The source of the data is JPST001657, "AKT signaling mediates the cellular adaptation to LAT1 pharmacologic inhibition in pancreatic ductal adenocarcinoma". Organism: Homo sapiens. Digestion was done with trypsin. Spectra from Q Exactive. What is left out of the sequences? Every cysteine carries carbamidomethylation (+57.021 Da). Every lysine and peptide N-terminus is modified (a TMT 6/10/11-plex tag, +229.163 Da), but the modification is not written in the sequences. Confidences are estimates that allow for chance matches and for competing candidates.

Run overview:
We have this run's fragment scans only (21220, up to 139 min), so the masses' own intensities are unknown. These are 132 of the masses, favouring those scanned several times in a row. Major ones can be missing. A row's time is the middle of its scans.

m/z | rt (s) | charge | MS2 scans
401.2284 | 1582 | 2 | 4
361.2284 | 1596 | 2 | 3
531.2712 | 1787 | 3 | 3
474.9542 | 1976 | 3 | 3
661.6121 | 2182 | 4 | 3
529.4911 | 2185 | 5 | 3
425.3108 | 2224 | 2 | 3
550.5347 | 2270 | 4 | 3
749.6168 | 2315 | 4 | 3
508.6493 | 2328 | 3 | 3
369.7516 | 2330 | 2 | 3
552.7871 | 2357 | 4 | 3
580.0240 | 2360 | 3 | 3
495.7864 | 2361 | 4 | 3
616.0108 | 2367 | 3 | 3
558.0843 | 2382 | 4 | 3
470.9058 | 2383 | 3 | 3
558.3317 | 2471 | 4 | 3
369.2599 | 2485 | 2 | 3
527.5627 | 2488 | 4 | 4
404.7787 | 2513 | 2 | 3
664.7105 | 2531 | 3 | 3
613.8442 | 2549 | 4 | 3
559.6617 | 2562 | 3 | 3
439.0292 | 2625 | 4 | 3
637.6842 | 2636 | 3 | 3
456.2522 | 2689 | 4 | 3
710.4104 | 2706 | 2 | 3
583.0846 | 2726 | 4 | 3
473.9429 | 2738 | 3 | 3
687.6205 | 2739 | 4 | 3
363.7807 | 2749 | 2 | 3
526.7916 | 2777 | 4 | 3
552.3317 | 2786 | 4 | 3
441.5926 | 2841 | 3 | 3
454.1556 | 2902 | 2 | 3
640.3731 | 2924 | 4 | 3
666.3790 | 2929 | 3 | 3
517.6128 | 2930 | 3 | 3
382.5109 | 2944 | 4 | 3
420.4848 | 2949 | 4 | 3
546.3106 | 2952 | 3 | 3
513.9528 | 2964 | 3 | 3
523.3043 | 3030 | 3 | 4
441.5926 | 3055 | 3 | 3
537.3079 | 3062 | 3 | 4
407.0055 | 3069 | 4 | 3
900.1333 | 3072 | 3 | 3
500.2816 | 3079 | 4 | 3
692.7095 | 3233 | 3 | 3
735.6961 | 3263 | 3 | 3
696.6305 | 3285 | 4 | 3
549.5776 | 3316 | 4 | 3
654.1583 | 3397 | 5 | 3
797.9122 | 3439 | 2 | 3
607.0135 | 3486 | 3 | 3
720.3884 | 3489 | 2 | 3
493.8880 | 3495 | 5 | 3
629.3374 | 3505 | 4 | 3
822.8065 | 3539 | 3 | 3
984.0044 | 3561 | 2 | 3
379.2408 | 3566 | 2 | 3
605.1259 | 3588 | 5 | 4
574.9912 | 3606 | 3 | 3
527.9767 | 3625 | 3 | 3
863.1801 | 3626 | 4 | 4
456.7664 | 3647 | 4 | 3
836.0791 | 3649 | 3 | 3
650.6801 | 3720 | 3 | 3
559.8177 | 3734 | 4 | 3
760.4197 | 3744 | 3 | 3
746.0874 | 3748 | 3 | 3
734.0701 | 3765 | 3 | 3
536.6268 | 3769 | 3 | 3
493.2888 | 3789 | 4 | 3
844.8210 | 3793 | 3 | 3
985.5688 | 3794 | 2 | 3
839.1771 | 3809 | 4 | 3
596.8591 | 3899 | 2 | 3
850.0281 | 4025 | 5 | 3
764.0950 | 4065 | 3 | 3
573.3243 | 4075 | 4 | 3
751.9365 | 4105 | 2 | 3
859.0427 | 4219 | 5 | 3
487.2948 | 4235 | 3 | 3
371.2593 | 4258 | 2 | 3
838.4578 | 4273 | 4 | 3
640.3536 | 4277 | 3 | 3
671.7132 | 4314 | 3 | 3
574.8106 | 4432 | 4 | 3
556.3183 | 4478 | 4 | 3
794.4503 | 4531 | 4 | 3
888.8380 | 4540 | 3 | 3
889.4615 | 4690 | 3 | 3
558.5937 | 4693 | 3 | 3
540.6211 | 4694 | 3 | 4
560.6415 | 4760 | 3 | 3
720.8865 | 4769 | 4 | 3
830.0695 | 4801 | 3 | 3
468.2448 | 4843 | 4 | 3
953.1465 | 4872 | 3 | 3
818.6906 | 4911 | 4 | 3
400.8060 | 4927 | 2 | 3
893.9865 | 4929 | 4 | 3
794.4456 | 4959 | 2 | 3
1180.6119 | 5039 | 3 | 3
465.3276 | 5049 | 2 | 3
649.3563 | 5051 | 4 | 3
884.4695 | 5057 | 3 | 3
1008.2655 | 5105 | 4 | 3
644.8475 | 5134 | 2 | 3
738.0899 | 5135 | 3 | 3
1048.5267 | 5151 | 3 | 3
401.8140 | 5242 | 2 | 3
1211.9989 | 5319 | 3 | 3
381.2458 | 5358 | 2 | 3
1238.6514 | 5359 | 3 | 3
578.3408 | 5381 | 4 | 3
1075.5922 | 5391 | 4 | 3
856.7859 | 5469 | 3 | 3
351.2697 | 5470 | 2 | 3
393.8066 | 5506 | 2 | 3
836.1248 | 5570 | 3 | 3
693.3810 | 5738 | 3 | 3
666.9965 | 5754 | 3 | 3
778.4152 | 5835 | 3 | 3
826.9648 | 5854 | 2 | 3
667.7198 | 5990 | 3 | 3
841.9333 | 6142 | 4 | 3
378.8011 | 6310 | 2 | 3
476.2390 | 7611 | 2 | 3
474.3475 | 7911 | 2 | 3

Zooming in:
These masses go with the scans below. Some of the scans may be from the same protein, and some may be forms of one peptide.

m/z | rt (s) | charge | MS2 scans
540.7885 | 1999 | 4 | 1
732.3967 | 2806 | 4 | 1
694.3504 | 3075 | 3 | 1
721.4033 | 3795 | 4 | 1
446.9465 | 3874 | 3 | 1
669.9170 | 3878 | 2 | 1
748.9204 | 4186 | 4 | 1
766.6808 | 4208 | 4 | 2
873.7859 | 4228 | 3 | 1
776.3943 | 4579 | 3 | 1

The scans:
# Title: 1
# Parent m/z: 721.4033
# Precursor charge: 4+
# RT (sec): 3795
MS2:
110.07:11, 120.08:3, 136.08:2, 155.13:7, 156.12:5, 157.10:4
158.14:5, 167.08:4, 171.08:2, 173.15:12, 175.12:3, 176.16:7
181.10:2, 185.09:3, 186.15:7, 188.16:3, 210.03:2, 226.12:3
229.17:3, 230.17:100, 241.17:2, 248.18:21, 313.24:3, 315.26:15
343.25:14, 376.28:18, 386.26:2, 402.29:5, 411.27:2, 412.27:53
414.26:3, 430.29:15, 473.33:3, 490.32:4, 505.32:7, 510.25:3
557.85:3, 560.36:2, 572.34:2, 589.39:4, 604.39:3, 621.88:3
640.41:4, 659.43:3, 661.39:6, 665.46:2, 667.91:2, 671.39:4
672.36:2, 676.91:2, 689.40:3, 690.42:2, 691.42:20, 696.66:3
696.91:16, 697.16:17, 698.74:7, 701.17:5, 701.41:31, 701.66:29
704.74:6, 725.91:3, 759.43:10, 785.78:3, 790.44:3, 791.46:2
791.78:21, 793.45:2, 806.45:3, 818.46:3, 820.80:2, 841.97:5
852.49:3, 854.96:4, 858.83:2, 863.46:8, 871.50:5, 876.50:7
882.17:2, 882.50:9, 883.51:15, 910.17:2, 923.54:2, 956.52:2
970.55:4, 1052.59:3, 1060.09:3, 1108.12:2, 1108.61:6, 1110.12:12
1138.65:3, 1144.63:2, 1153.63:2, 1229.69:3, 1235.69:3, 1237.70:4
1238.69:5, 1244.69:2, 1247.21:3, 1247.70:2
Annotation: 376.28 -> y1 +K; 505.32 -> y2 +E; 604.39 -> y3 +V; 691.42 -> y4 +S; 806.45 -> y5 +D; 863.46 -> y6 +G; 661.39 -> y8++ +TK; 725.91 -> y9++ +E; 790.44 -> y10++ +E; 854.96 -> y11++ +E; 689.40 -> y12+++ +K; 1138.65 -> y14++ +PI; 759.43 -> y14+++; 791.78 -> y15+++ +P; 343.25 -> b1 +I; 510.25 -> b2 +S[Phospho]; 412.27 -> b2-H3PO4; 667.91 -> b8-H3PO4++; 315.26 -> a1; 696.91 -> p-H3PO4++++; 665.46 -> internal PPIK; 923.54 -> internal PPIKEE; 230.17 -> cleaved tag; 697.16 -> p-H3PO4++++ iso1
Peptide call: IS[Phospho]PPIKEEETKGDSVEK (prob. 0.99)
From: Zinc finger CCCH domain-containing protein 14 (ZC3H14, Q6PJT7)

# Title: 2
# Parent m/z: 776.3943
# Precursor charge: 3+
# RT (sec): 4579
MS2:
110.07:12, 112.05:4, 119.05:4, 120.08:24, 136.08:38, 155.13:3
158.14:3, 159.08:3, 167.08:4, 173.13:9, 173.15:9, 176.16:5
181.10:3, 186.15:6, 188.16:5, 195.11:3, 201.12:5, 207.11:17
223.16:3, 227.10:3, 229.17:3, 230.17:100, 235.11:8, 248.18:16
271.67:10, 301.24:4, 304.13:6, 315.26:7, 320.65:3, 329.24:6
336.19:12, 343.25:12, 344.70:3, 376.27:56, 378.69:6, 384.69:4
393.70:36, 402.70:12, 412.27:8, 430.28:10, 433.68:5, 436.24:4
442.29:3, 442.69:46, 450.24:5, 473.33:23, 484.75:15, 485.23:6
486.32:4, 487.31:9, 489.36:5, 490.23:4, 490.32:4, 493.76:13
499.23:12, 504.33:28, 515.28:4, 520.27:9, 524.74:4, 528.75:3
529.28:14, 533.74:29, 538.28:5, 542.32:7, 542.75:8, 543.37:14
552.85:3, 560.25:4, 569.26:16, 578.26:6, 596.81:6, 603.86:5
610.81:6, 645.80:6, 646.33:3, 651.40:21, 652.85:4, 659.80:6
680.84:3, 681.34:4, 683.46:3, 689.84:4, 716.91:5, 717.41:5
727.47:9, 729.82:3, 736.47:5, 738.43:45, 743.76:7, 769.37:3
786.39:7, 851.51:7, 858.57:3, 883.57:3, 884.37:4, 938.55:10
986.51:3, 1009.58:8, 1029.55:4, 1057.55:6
Annotation: 376.27 -> y1 +K; 504.33 -> y2 +Q; 651.40 -> y3 +F; 738.43 -> y4 +S; 851.51 -> y5 +I; 938.55 -> y6 +S; 1009.58 -> y7 +A; 320.65 -> b3++ +RSS[Phospho]; 884.37 -> b5 +ED; 442.69 -> b5++; 499.23 -> b6++ +L; 542.75 -> b7++ +S; 578.26 -> b8++ +A; 659.80 -> b9++ +Y; 486.32 -> y2-H2O; 487.31 -> y2-NH3; 542.32 -> b3-H3PO4; 271.67 -> b3-H3PO4++; 336.19 -> b4-H3PO4++; 786.39 -> b5-H3PO4; 393.70 -> b5-H3PO4++; 433.68 -> b5-H2O++; 450.24 -> b6-H3PO4++; 490.23 -> b6-H2O++; 986.51 -> b7-H3PO4; 493.76 -> b7-H3PO4++; 533.74 -> b7-H2O++; 1057.55 -> b8-H3PO4; 529.28 -> b8-H3PO4++; 569.26 -> b8-H2O++; 610.81 -> b9-H3PO4++; 646.33 -> b10-H3PO4++; 689.84 -> b11-H3PO4++; 729.82 -> b11-H2O++; 159.08 -> internal SA; 173.13 -> internal LS-CO; 201.12 -> internal LS; 207.11 -> internal AY-CO; 235.11 -> internal AY; 120.08 -> F immonium; 136.08 -> Y immonium; 230.17 -> cleaved tag
Peptide call: RSS[Phospho]EDLSAYASISFQK (prob. 0.65) or RS[Phospho]SEDLSAYASISFQK (prob. 0.30)
From: Insulin receptor substrate 1 (IRS1, P35568)

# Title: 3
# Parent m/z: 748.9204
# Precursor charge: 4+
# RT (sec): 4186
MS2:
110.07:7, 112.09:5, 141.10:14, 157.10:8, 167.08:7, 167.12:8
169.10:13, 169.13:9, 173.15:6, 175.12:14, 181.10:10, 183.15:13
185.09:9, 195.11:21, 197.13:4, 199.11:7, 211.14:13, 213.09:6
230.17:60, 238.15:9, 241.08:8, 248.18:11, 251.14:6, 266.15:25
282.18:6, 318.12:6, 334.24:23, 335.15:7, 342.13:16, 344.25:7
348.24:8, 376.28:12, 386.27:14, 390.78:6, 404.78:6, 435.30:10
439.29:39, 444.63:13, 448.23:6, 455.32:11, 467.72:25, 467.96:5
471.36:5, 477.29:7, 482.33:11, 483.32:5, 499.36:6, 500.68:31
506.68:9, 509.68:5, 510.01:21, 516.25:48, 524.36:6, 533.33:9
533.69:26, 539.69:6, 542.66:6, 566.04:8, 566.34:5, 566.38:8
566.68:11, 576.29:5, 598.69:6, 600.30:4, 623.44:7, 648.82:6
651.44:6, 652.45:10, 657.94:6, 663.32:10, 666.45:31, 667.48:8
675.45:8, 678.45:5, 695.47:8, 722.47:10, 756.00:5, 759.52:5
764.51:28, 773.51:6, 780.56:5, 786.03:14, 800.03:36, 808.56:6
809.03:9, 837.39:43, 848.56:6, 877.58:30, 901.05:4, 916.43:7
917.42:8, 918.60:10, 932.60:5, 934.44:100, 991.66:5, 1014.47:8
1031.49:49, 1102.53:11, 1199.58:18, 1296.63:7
Annotation: 175.12 -> y1 +R; 335.15 -> y2 +C; 448.23 -> y3 +L; 576.29 -> y4 +Q; 663.32 -> y5 +S; 837.39 -> y7 +SS; 934.44 -> y8 +P; 467.72 -> y8++; 1031.49 -> y9 +P; 516.25 -> y9++; 1102.53 -> y10 +A; 1199.58 -> y11 +P; 600.30 -> y11++; 1296.63 -> y12 +P; 648.82 -> y12++; 386.27 -> b1 +R; 499.36 -> b2 +I; 695.47 -> b4 +PV; 348.24 -> b4++; 808.56 -> b5 +L; 404.78 -> b5++; 477.29 -> b8+++ +S[Phospho]PK; 542.66 -> b10+++ +PV; 566.34 -> b11+++ +A; 598.69 -> b12+++ +P; 318.12 -> y2-NH3; 916.43 -> y8-H2O; 917.42 -> y8-NH3; 1014.47 -> y9-NH3; 482.33 -> b2-NH3; 678.45 -> b4-NH3; 877.58 -> b6-H3PO4; 439.29 -> b6-H3PO4++; 666.45 -> b8-H3PO4++; 764.51 -> b10-H3PO4++; 800.03 -> b11-H3PO4++; 848.56 -> b12-H3PO4++; 932.60 -> b14-H3PO4++; 471.36 -> a2; 780.56 -> a5; 141.10 -> internal AP-CO; 157.10 -> internal PS-CO; 167.08 -> internal PS-H2O; 167.12 -> internal PP-CO; 169.10 -> internal AP; 169.13 -> internal PV-CO; 183.15 -> internal IP-CO; 185.09 -> internal PS; 195.11 -> internal PP; 197.13 -> internal PV; 211.14 -> internal IP; 266.15 -> internal APP; 455.32 -> internal PK; 651.44 -> internal PKPV; 722.47 -> internal PKPVA; 112.09 -> R-NH3 immonium; 230.17 -> cleaved tag
Peptide call: RIPVLS[Phospho]PKPVAPPAPPSSSQLCR (prob. 0.99)
From: a variant or close relative of Zinc finger CCCH domain-containing protein 14 (ZC3H14, Q6PJT7)

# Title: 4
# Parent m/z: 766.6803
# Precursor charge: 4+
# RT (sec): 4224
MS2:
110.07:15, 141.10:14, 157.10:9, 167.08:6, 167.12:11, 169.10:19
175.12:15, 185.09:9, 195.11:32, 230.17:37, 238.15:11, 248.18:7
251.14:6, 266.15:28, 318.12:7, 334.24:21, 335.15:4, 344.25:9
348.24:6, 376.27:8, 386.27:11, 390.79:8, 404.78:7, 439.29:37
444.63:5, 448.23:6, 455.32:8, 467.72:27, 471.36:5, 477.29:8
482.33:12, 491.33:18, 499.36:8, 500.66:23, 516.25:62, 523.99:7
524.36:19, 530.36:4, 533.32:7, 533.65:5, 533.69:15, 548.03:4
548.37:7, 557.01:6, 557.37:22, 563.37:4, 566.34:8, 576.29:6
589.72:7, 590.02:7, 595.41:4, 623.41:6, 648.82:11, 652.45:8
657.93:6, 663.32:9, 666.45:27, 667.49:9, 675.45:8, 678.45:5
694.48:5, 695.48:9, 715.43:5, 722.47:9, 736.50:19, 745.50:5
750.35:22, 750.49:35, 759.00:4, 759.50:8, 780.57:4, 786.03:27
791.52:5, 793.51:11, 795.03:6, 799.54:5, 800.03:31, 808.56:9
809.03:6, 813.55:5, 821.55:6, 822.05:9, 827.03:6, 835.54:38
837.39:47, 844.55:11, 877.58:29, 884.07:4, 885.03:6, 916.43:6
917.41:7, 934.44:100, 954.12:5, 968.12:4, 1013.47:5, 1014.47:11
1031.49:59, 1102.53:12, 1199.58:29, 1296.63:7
Annotation: 175.12 -> y1 +R; 335.15 -> y2 +C; 448.23 -> y3 +L; 576.29 -> y4 +Q; 663.32 -> y5 +S; 750.35 -> y6 +S; 837.39 -> y7 +S; 934.44 -> y8 +P; 467.72 -> y8++; 1031.49 -> y9 +P; 516.25 -> y9++; 1102.53 -> y10 +A; 1199.58 -> y11 +P; 1296.63 -> y12 +P; 648.82 -> y12++; 386.27 -> b1 +R; 499.36 -> b2 +I; 695.48 -> b4 +PV; 348.24 -> b4++; 808.56 -> b5 +L; 404.78 -> b5++; 715.43 -> b8++ +S[Phospho]PK; 477.29 -> b8+++; 533.32 -> b10+++ +PA; 566.34 -> b11+++ +V; 590.02 -> b12+++ +A; 318.12 -> y2-NH3; 916.43 -> y8-H2O; 917.41 -> y8-NH3; 1013.47 -> y9-H2O; 1014.47 -> y9-NH3; 482.33 -> b2-NH3; 678.45 -> b4-NH3; 877.58 -> b6-H3PO4; 439.29 -> b6-H3PO4++; 666.45 -> b8-H3PO4++; 750.49 -> b10-H3PO4++; 800.03 -> b11-H3PO4++; 835.54 -> b12-H3PO4++; 884.07 -> b13-H3PO4++; 968.12 -> b15-H3PO4++; 471.36 -> a2; 780.57 -> a5; 141.10 -> internal PA-CO; 157.10 -> internal PS-CO; 167.08 -> internal PS-H2O; 167.12 -> internal PP-CO; 169.10 -> internal PA; 185.09 -> internal PS; 195.11 -> internal PP; 266.15 -> internal APP; 455.32 -> internal PK; 623.41 -> internal PKPA; 722.47 -> internal PKPAV; 793.51 -> internal PKPAVA; 230.17 -> cleaved tag
Peptide call: RIPVLS[Phospho]PKPAVAPPAPPSSSQLCR (prob. 0.99)
From: Zinc finger CCCH domain-containing protein 14 (ZC3H14, Q6PJT7)

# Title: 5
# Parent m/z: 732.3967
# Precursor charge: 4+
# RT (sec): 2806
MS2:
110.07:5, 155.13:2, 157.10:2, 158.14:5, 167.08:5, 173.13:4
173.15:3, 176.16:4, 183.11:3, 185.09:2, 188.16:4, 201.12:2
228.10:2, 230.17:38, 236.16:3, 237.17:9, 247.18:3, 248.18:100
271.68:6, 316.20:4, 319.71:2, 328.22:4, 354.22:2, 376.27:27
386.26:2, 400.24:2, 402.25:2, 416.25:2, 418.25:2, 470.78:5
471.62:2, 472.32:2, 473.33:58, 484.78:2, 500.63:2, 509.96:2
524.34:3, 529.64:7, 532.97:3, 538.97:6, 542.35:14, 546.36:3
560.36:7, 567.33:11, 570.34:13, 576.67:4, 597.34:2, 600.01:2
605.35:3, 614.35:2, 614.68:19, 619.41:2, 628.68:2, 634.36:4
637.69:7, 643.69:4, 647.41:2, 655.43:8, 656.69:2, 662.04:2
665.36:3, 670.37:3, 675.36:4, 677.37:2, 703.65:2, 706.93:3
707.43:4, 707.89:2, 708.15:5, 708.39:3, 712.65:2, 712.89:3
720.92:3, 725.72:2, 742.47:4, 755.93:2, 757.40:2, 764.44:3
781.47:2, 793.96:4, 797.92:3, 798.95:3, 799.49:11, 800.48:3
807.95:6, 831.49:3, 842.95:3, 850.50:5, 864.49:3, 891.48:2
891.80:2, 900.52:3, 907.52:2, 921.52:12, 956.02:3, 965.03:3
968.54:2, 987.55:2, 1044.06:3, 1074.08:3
Annotation: -
Peptide call: unidentified

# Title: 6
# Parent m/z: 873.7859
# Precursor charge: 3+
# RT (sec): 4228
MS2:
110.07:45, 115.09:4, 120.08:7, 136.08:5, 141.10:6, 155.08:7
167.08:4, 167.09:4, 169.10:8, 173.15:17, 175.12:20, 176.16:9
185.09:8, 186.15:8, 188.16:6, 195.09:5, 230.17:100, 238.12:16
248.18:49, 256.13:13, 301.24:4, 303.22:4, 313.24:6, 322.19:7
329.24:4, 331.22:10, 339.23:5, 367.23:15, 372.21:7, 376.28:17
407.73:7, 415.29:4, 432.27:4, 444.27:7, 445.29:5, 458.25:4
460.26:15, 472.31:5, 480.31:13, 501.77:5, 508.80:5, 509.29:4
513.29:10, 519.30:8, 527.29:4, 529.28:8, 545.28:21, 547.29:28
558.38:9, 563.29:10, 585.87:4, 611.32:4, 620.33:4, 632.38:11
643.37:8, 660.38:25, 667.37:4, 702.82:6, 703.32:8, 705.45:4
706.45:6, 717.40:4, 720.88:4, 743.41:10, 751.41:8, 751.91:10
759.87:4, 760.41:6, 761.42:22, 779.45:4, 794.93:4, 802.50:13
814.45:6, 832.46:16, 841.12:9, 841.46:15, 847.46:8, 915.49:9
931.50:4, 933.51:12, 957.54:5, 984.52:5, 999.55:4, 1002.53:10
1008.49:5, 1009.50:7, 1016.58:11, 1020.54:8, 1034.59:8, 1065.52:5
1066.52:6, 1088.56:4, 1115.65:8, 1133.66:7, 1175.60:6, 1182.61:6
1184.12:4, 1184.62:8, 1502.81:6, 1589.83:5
Annotation: 175.12 -> y1 +R; 322.19 -> y2 +F; 563.29 -> y5 +PGS; 1034.59 -> y8 +GGK; 1133.66 -> y9 +V; 331.22 -> b1 +T; 460.26 -> b2 +E; 547.29 -> b3 +S; 660.38 -> b4 +I; 761.42 -> b5 +T; 832.46 -> b6 +A; 933.51 -> b7 +T; 1020.54 -> b8 +S; 545.28 -> y5-H2O; 1016.58 -> y8-H2O; 508.80 -> y8-H2O++; 509.29 -> y8-NH3++; 1115.65 -> y9-H2O; 667.37 -> y11-H3PO4++; 751.41 -> y13-H3PO4++; 794.93 -> y14-H3PO4++; 931.50 -> y17-H3PO4++; 529.28 -> b3-H2O; 743.41 -> b5-H2O; 814.45 -> b6-H2O; 915.49 -> b7-H2O; 1002.53 -> b8-H2O; 303.22 -> a1; 432.27 -> a2; 519.30 -> a3; 632.38 -> a4; 841.12 -> p-H3PO4+++; 238.12 -> internal SPA-H2O; 256.13 -> internal SPA; 472.31 -> internal GGK; 120.08 -> F immonium; 230.17 -> cleaved tag; 751.91 -> y13-H3PO4++ iso1; 841.46 -> p-H3PO4+++ iso1
Peptide call: TESITATSPAS[Phospho]MVGGKPGSFR (prob. 0.50) or TESITATS[Phospho]PASMVGGKPGSFR (prob. 0.30) or TESITATSPASMVGGKPGS[Phospho]FR (prob. 0.10)
From: Insulin receptor substrate 1 (IRS1, P35568)

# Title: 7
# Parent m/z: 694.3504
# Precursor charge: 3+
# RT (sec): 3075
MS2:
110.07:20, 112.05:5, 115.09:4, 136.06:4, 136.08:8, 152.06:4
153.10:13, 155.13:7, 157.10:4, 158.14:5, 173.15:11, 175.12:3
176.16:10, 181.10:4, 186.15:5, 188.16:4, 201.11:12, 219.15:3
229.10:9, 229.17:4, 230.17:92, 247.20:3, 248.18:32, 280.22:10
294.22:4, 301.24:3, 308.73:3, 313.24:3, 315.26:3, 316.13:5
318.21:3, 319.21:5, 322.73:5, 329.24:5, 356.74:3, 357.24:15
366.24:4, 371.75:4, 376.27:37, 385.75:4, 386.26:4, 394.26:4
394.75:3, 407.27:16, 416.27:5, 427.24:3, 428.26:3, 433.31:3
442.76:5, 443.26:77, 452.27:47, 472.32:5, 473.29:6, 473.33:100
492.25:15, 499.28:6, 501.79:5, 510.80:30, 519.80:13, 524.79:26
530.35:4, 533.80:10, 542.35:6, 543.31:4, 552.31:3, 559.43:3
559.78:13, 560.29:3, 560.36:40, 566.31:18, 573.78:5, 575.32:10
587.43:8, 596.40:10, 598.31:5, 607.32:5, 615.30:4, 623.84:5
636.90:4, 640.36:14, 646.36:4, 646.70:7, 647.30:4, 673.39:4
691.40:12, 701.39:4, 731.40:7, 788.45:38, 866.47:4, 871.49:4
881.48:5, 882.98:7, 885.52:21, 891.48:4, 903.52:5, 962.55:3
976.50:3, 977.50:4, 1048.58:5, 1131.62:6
Annotation: 376.27 -> y1 +K; 473.33 -> y2 +P; 560.36 -> y3 +S; 691.40 -> y4 +M; 788.45 -> y5 +P; 587.43 -> b1 +K; 294.22 -> b1++; 322.73 -> b2++ +G; 492.25 -> b5++ +S[Phospho]GD; 573.78 -> b6++ +Y; 647.30 -> b7++ +M[Oxidation]; 542.35 -> y3-H2O; 673.39 -> y4-H2O; 871.49 -> y6-CH4SO; 357.24 -> b3-H3PO4++; 385.75 -> b4-H3PO4++; 885.52 -> b5-H3PO4; 443.26 -> b5-H3PO4++; 1048.58 -> b6-H3PO4; 524.79 -> b6-H3PO4++; 598.31 -> b7-H3PO4++; 559.43 -> a1; 201.11 -> internal PM-CO; 229.10 -> internal PM; 316.13 -> internal PMS; 136.08 -> Y immonium; 230.17 -> cleaved tag
Peptide call: KGS[Phospho]GDYM[Oxidation]PMSPK (prob. 0.99)
From: Insulin receptor substrate 1 (IRS1, P35568)

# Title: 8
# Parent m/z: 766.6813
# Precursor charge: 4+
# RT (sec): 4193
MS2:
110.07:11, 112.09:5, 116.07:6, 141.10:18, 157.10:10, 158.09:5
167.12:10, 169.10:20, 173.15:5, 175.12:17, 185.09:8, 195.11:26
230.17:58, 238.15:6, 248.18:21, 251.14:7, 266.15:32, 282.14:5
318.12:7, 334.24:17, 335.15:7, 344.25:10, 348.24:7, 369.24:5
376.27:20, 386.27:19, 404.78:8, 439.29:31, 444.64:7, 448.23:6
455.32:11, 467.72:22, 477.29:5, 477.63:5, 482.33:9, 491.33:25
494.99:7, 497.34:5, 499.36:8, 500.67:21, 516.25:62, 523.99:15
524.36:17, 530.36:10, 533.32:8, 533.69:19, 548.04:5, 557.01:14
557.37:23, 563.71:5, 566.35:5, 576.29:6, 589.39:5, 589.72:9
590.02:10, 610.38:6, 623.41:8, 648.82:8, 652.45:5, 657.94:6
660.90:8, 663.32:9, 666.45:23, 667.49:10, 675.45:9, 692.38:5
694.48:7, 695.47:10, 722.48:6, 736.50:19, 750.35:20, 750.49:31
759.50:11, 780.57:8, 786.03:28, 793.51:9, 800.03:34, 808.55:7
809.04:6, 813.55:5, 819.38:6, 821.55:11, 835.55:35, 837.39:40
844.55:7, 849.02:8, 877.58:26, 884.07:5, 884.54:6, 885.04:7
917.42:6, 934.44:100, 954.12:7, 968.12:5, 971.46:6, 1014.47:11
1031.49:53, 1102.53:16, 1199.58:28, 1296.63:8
Same precursor as scan 4. Shared peaks include scan 4's y8, y8++, y9, y9++, y10, y11, y12 and y12++.
Annotation: 175.12 -> y1 +R; 335.15 -> y2 +C; 448.23 -> y3 +L; 576.29 -> y4 +Q; 663.32 -> y5 +S; 750.35 -> y6 +S; 837.39 -> y7 +S; 934.44 -> y8 +P; 467.72 -> y8++; 1031.49 -> y9 +P; 516.25 -> y9++; 1102.53 -> y10 +A; 1199.58 -> y11 +P; 1296.63 -> y12 +P; 648.82 -> y12++; 386.27 -> b1 +R; 499.36 -> b2 +I; 695.47 -> b4 +PV; 348.24 -> b4++; 808.55 -> b5 +L; 404.78 -> b5++; 477.29 -> b8+++ +S[Phospho]PK; 533.32 -> b10+++ +PA; 849.02 -> b11++ +V; 566.35 -> b11+++; 884.54 -> b12++ +A; 590.02 -> b12+++; 158.09 -> y1-NH3; 318.12 -> y2-NH3; 819.38 -> y7-H2O; 917.42 -> y8-NH3; 1014.47 -> y9-NH3; 482.33 -> b2-NH3; 877.58 -> b6-H3PO4; 439.29 -> b6-H3PO4++; 666.45 -> b8-H3PO4++; 750.49 -> b10-H3PO4++; 800.03 -> b11-H3PO4++; 835.55 -> b12-H3PO4++; 884.07 -> b13-H3PO4++; 968.12 -> b15-H3PO4++; 667.49 -> a4; 780.57 -> a5; 141.10 -> internal PA-CO; 157.10 -> internal PS-CO; 167.12 -> internal PP-CO; 169.10 -> internal PA; 185.09 -> internal PS; 195.11 -> internal PP; 266.15 -> internal APP; 282.14 -> internal PPS; 455.32 -> internal PK; 623.41 -> internal PKPA; 722.48 -> internal PKPAV; 793.51 -> internal PKPAVA; 112.09 -> R-NH3 immonium; 230.17 -> cleaved tag; 477.63 -> b8+++ iso1; 885.04 -> b12++ iso1
Peptide call: RIPVLS[Phospho]PKPAVAPPAPPSSSQLCR (prob. 0.99)
From: Zinc finger CCCH domain-containing protein 14 (ZC3H14, Q6PJT7)

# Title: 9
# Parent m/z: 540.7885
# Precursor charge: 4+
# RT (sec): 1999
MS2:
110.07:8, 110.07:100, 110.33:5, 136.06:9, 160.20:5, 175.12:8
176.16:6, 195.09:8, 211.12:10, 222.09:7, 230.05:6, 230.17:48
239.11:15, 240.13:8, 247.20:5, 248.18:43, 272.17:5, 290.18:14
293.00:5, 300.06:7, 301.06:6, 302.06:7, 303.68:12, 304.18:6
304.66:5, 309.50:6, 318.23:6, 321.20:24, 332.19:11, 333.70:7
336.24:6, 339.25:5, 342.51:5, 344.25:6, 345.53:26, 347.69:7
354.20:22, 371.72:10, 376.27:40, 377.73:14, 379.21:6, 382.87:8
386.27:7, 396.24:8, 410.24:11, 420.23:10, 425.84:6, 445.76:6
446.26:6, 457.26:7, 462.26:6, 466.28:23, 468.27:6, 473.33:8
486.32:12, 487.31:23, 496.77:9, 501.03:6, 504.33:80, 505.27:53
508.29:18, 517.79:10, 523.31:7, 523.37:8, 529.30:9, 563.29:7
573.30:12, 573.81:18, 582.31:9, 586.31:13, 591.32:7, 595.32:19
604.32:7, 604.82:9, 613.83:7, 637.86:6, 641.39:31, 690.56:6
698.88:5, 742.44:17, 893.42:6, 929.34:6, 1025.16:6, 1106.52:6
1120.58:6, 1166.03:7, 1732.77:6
Annotation: 376.27 -> y1 +K; 504.33 -> y2 +Q; 641.39 -> y3 +H; 321.20 -> y3++; 742.44 -> y4 +T; 371.72 -> y4++; 386.27 -> b1 +R; 420.23 -> b6++; 486.32 -> y2-H2O; 487.31 -> y2-NH3; 304.18 -> b3-NH3++; 347.69 -> b4-NH3++; 505.27 -> b8-H3PO4++; 604.32 -> b10-H3PO4++; 110.07 -> H immonium; 230.17 -> cleaved tag; 604.82 -> b10-H3PO4++ iso1
Peptide call: RTHSAGTS[Phospho]PTITHQK (prob. 0.85) or RTHSAGT[Phospho]SPTITHQK (prob. 0.05) or RT[Phospho]HSAGTSPTITHQK (prob. 0.05)
From: Insulin receptor substrate 1 (IRS1, P35568)

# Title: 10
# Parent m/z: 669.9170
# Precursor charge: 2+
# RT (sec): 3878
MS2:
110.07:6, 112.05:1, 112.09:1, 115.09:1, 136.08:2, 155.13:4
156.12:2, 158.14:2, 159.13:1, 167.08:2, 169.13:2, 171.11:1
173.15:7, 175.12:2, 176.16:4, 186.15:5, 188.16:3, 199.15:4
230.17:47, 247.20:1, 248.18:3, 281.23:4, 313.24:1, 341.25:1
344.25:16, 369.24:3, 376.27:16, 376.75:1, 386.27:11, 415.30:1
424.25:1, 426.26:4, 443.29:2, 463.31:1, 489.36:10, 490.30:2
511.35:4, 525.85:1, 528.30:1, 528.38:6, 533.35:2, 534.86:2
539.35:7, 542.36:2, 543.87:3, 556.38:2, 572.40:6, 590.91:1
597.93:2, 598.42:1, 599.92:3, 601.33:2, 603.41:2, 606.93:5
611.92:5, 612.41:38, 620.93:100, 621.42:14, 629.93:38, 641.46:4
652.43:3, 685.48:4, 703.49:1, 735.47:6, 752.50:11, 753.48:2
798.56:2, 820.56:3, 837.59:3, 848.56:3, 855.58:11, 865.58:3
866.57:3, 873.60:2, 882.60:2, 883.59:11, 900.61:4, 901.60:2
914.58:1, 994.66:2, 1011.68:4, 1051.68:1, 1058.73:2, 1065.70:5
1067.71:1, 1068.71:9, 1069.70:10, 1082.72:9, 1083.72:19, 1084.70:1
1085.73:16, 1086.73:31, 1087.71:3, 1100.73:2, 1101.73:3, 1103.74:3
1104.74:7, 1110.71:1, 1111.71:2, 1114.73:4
Annotation: 376.27 -> y1 +K; 489.36 -> y2 +L; 386.27 -> b1 +R; 443.29 -> b2 +G; 556.38 -> b3 +I; 572.40 -> y3-H3PO4; 685.48 -> y4-H3PO4; 798.56 -> y5-H3PO4; 855.58 -> y6-H3PO4; 426.26 -> b2-NH3; 539.35 -> b3-NH3; 652.43 -> b4-NH3; 752.50 -> b5-H3PO4; 376.75 -> b5-H3PO4++; 865.58 -> b6-H3PO4; 415.30 -> a2; 528.38 -> a3; 620.93 -> p-H3PO4++; 112.09 -> R-NH3 immonium; 230.17 -> cleaved tag
Peptide call: RGILT[Phospho]LK (prob. 0.99)
From: Actin, cytoplasmic 1 (ACTB, P60709) (or a close relative)

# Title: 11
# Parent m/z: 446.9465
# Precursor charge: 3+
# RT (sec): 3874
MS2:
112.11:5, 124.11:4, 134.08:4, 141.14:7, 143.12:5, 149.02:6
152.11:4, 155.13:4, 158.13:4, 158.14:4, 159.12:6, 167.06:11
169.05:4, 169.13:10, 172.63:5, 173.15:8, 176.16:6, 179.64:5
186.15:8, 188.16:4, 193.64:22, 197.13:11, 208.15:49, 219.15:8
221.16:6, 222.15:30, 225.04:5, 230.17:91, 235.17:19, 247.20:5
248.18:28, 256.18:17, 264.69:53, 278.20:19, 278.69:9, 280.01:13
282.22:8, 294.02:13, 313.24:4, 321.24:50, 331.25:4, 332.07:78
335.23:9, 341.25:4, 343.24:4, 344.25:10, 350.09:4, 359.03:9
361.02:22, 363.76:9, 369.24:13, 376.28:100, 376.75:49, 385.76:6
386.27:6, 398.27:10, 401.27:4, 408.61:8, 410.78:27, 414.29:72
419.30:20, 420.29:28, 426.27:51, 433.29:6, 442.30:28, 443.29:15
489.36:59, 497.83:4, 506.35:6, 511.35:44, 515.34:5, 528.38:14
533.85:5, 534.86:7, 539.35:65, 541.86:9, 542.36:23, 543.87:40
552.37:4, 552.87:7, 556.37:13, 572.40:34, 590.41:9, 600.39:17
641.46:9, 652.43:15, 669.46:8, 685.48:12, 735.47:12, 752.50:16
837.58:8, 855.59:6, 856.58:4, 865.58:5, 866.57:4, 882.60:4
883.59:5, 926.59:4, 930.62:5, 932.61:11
The same neutral mass as scan 10, in a different charge state and at about the same time. The peaks in common include that scan's b1, b2, b3, y1 and y2.
Annotation: 376.28 -> y1 +K; 489.36 -> y2 +L; 386.27 -> b1 +R; 193.64 -> b1++; 443.29 -> b2 +G; 222.15 -> b2++; 556.37 -> b3 +I; 278.69 -> b3++; 669.46 -> b4 +L; 335.23 -> b4++; 572.40 -> y3-H3PO4; 685.48 -> y4-H3PO4; 343.24 -> y4-H3PO4++; 855.59 -> y6-H3PO4; 426.27 -> b2-NH3; 539.35 -> b3-NH3; 652.43 -> b4-NH3; 752.50 -> b5-H3PO4; 376.75 -> b5-H3PO4++; 865.58 -> b6-H3PO4; 433.29 -> b6-H3PO4++; 528.38 -> a3; 641.46 -> a4; 414.29 -> p-H3PO4+++; 230.17 -> cleaved tag
Peptide call: RGILT[Phospho]LK (prob. 0.99)
From: Actin, cytoplasmic 1 (ACTB, P60709) (or a close relative)

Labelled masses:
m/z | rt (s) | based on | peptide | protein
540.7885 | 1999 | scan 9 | RTHSAGTS[Phospho]PTITHQK (site uncertain) | IRS1
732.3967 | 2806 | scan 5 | unlabelled | -
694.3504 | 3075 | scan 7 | KGS[Phospho]GDYM[Oxidation]PMSPK | IRS1
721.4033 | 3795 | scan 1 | IS[Phospho]PPIKEEETKGDSVEK | ZC3H14
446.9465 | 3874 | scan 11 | RGILT[Phospho]LK | ACTB (or a close relative)
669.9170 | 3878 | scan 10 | RGILT[Phospho]LK | ACTB (or a close relative)
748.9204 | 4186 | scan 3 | RIPVLS[Phospho]PKPVAPPAPPSSSQLCR | a variant or close relative of ZC3H14
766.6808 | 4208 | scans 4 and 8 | RIPVLS[Phospho]PKPAVAPPAPPSSSQLCR | ZC3H14
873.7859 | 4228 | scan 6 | TESITATSPAS[Phospho]MVGGKPGSFR (site uncertain) | IRS1
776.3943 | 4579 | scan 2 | RSS[Phospho]EDLSAYASISFQK (site uncertain) | IRS1

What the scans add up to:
- Scans 1, 3, 4 and 8: 3 peptides of Zinc finger CCCH domain-containing protein 14 (ZC3H14, Q6PJT7) or of its close relatives.
- Scans 2, 6, 7 and 9: 4 peptides of Insulin receptor substrate 1 (IRS1, P35568). These scans cover residues 305-325, 524-538, 627-638 and 1221-1236 of its 1242 residues.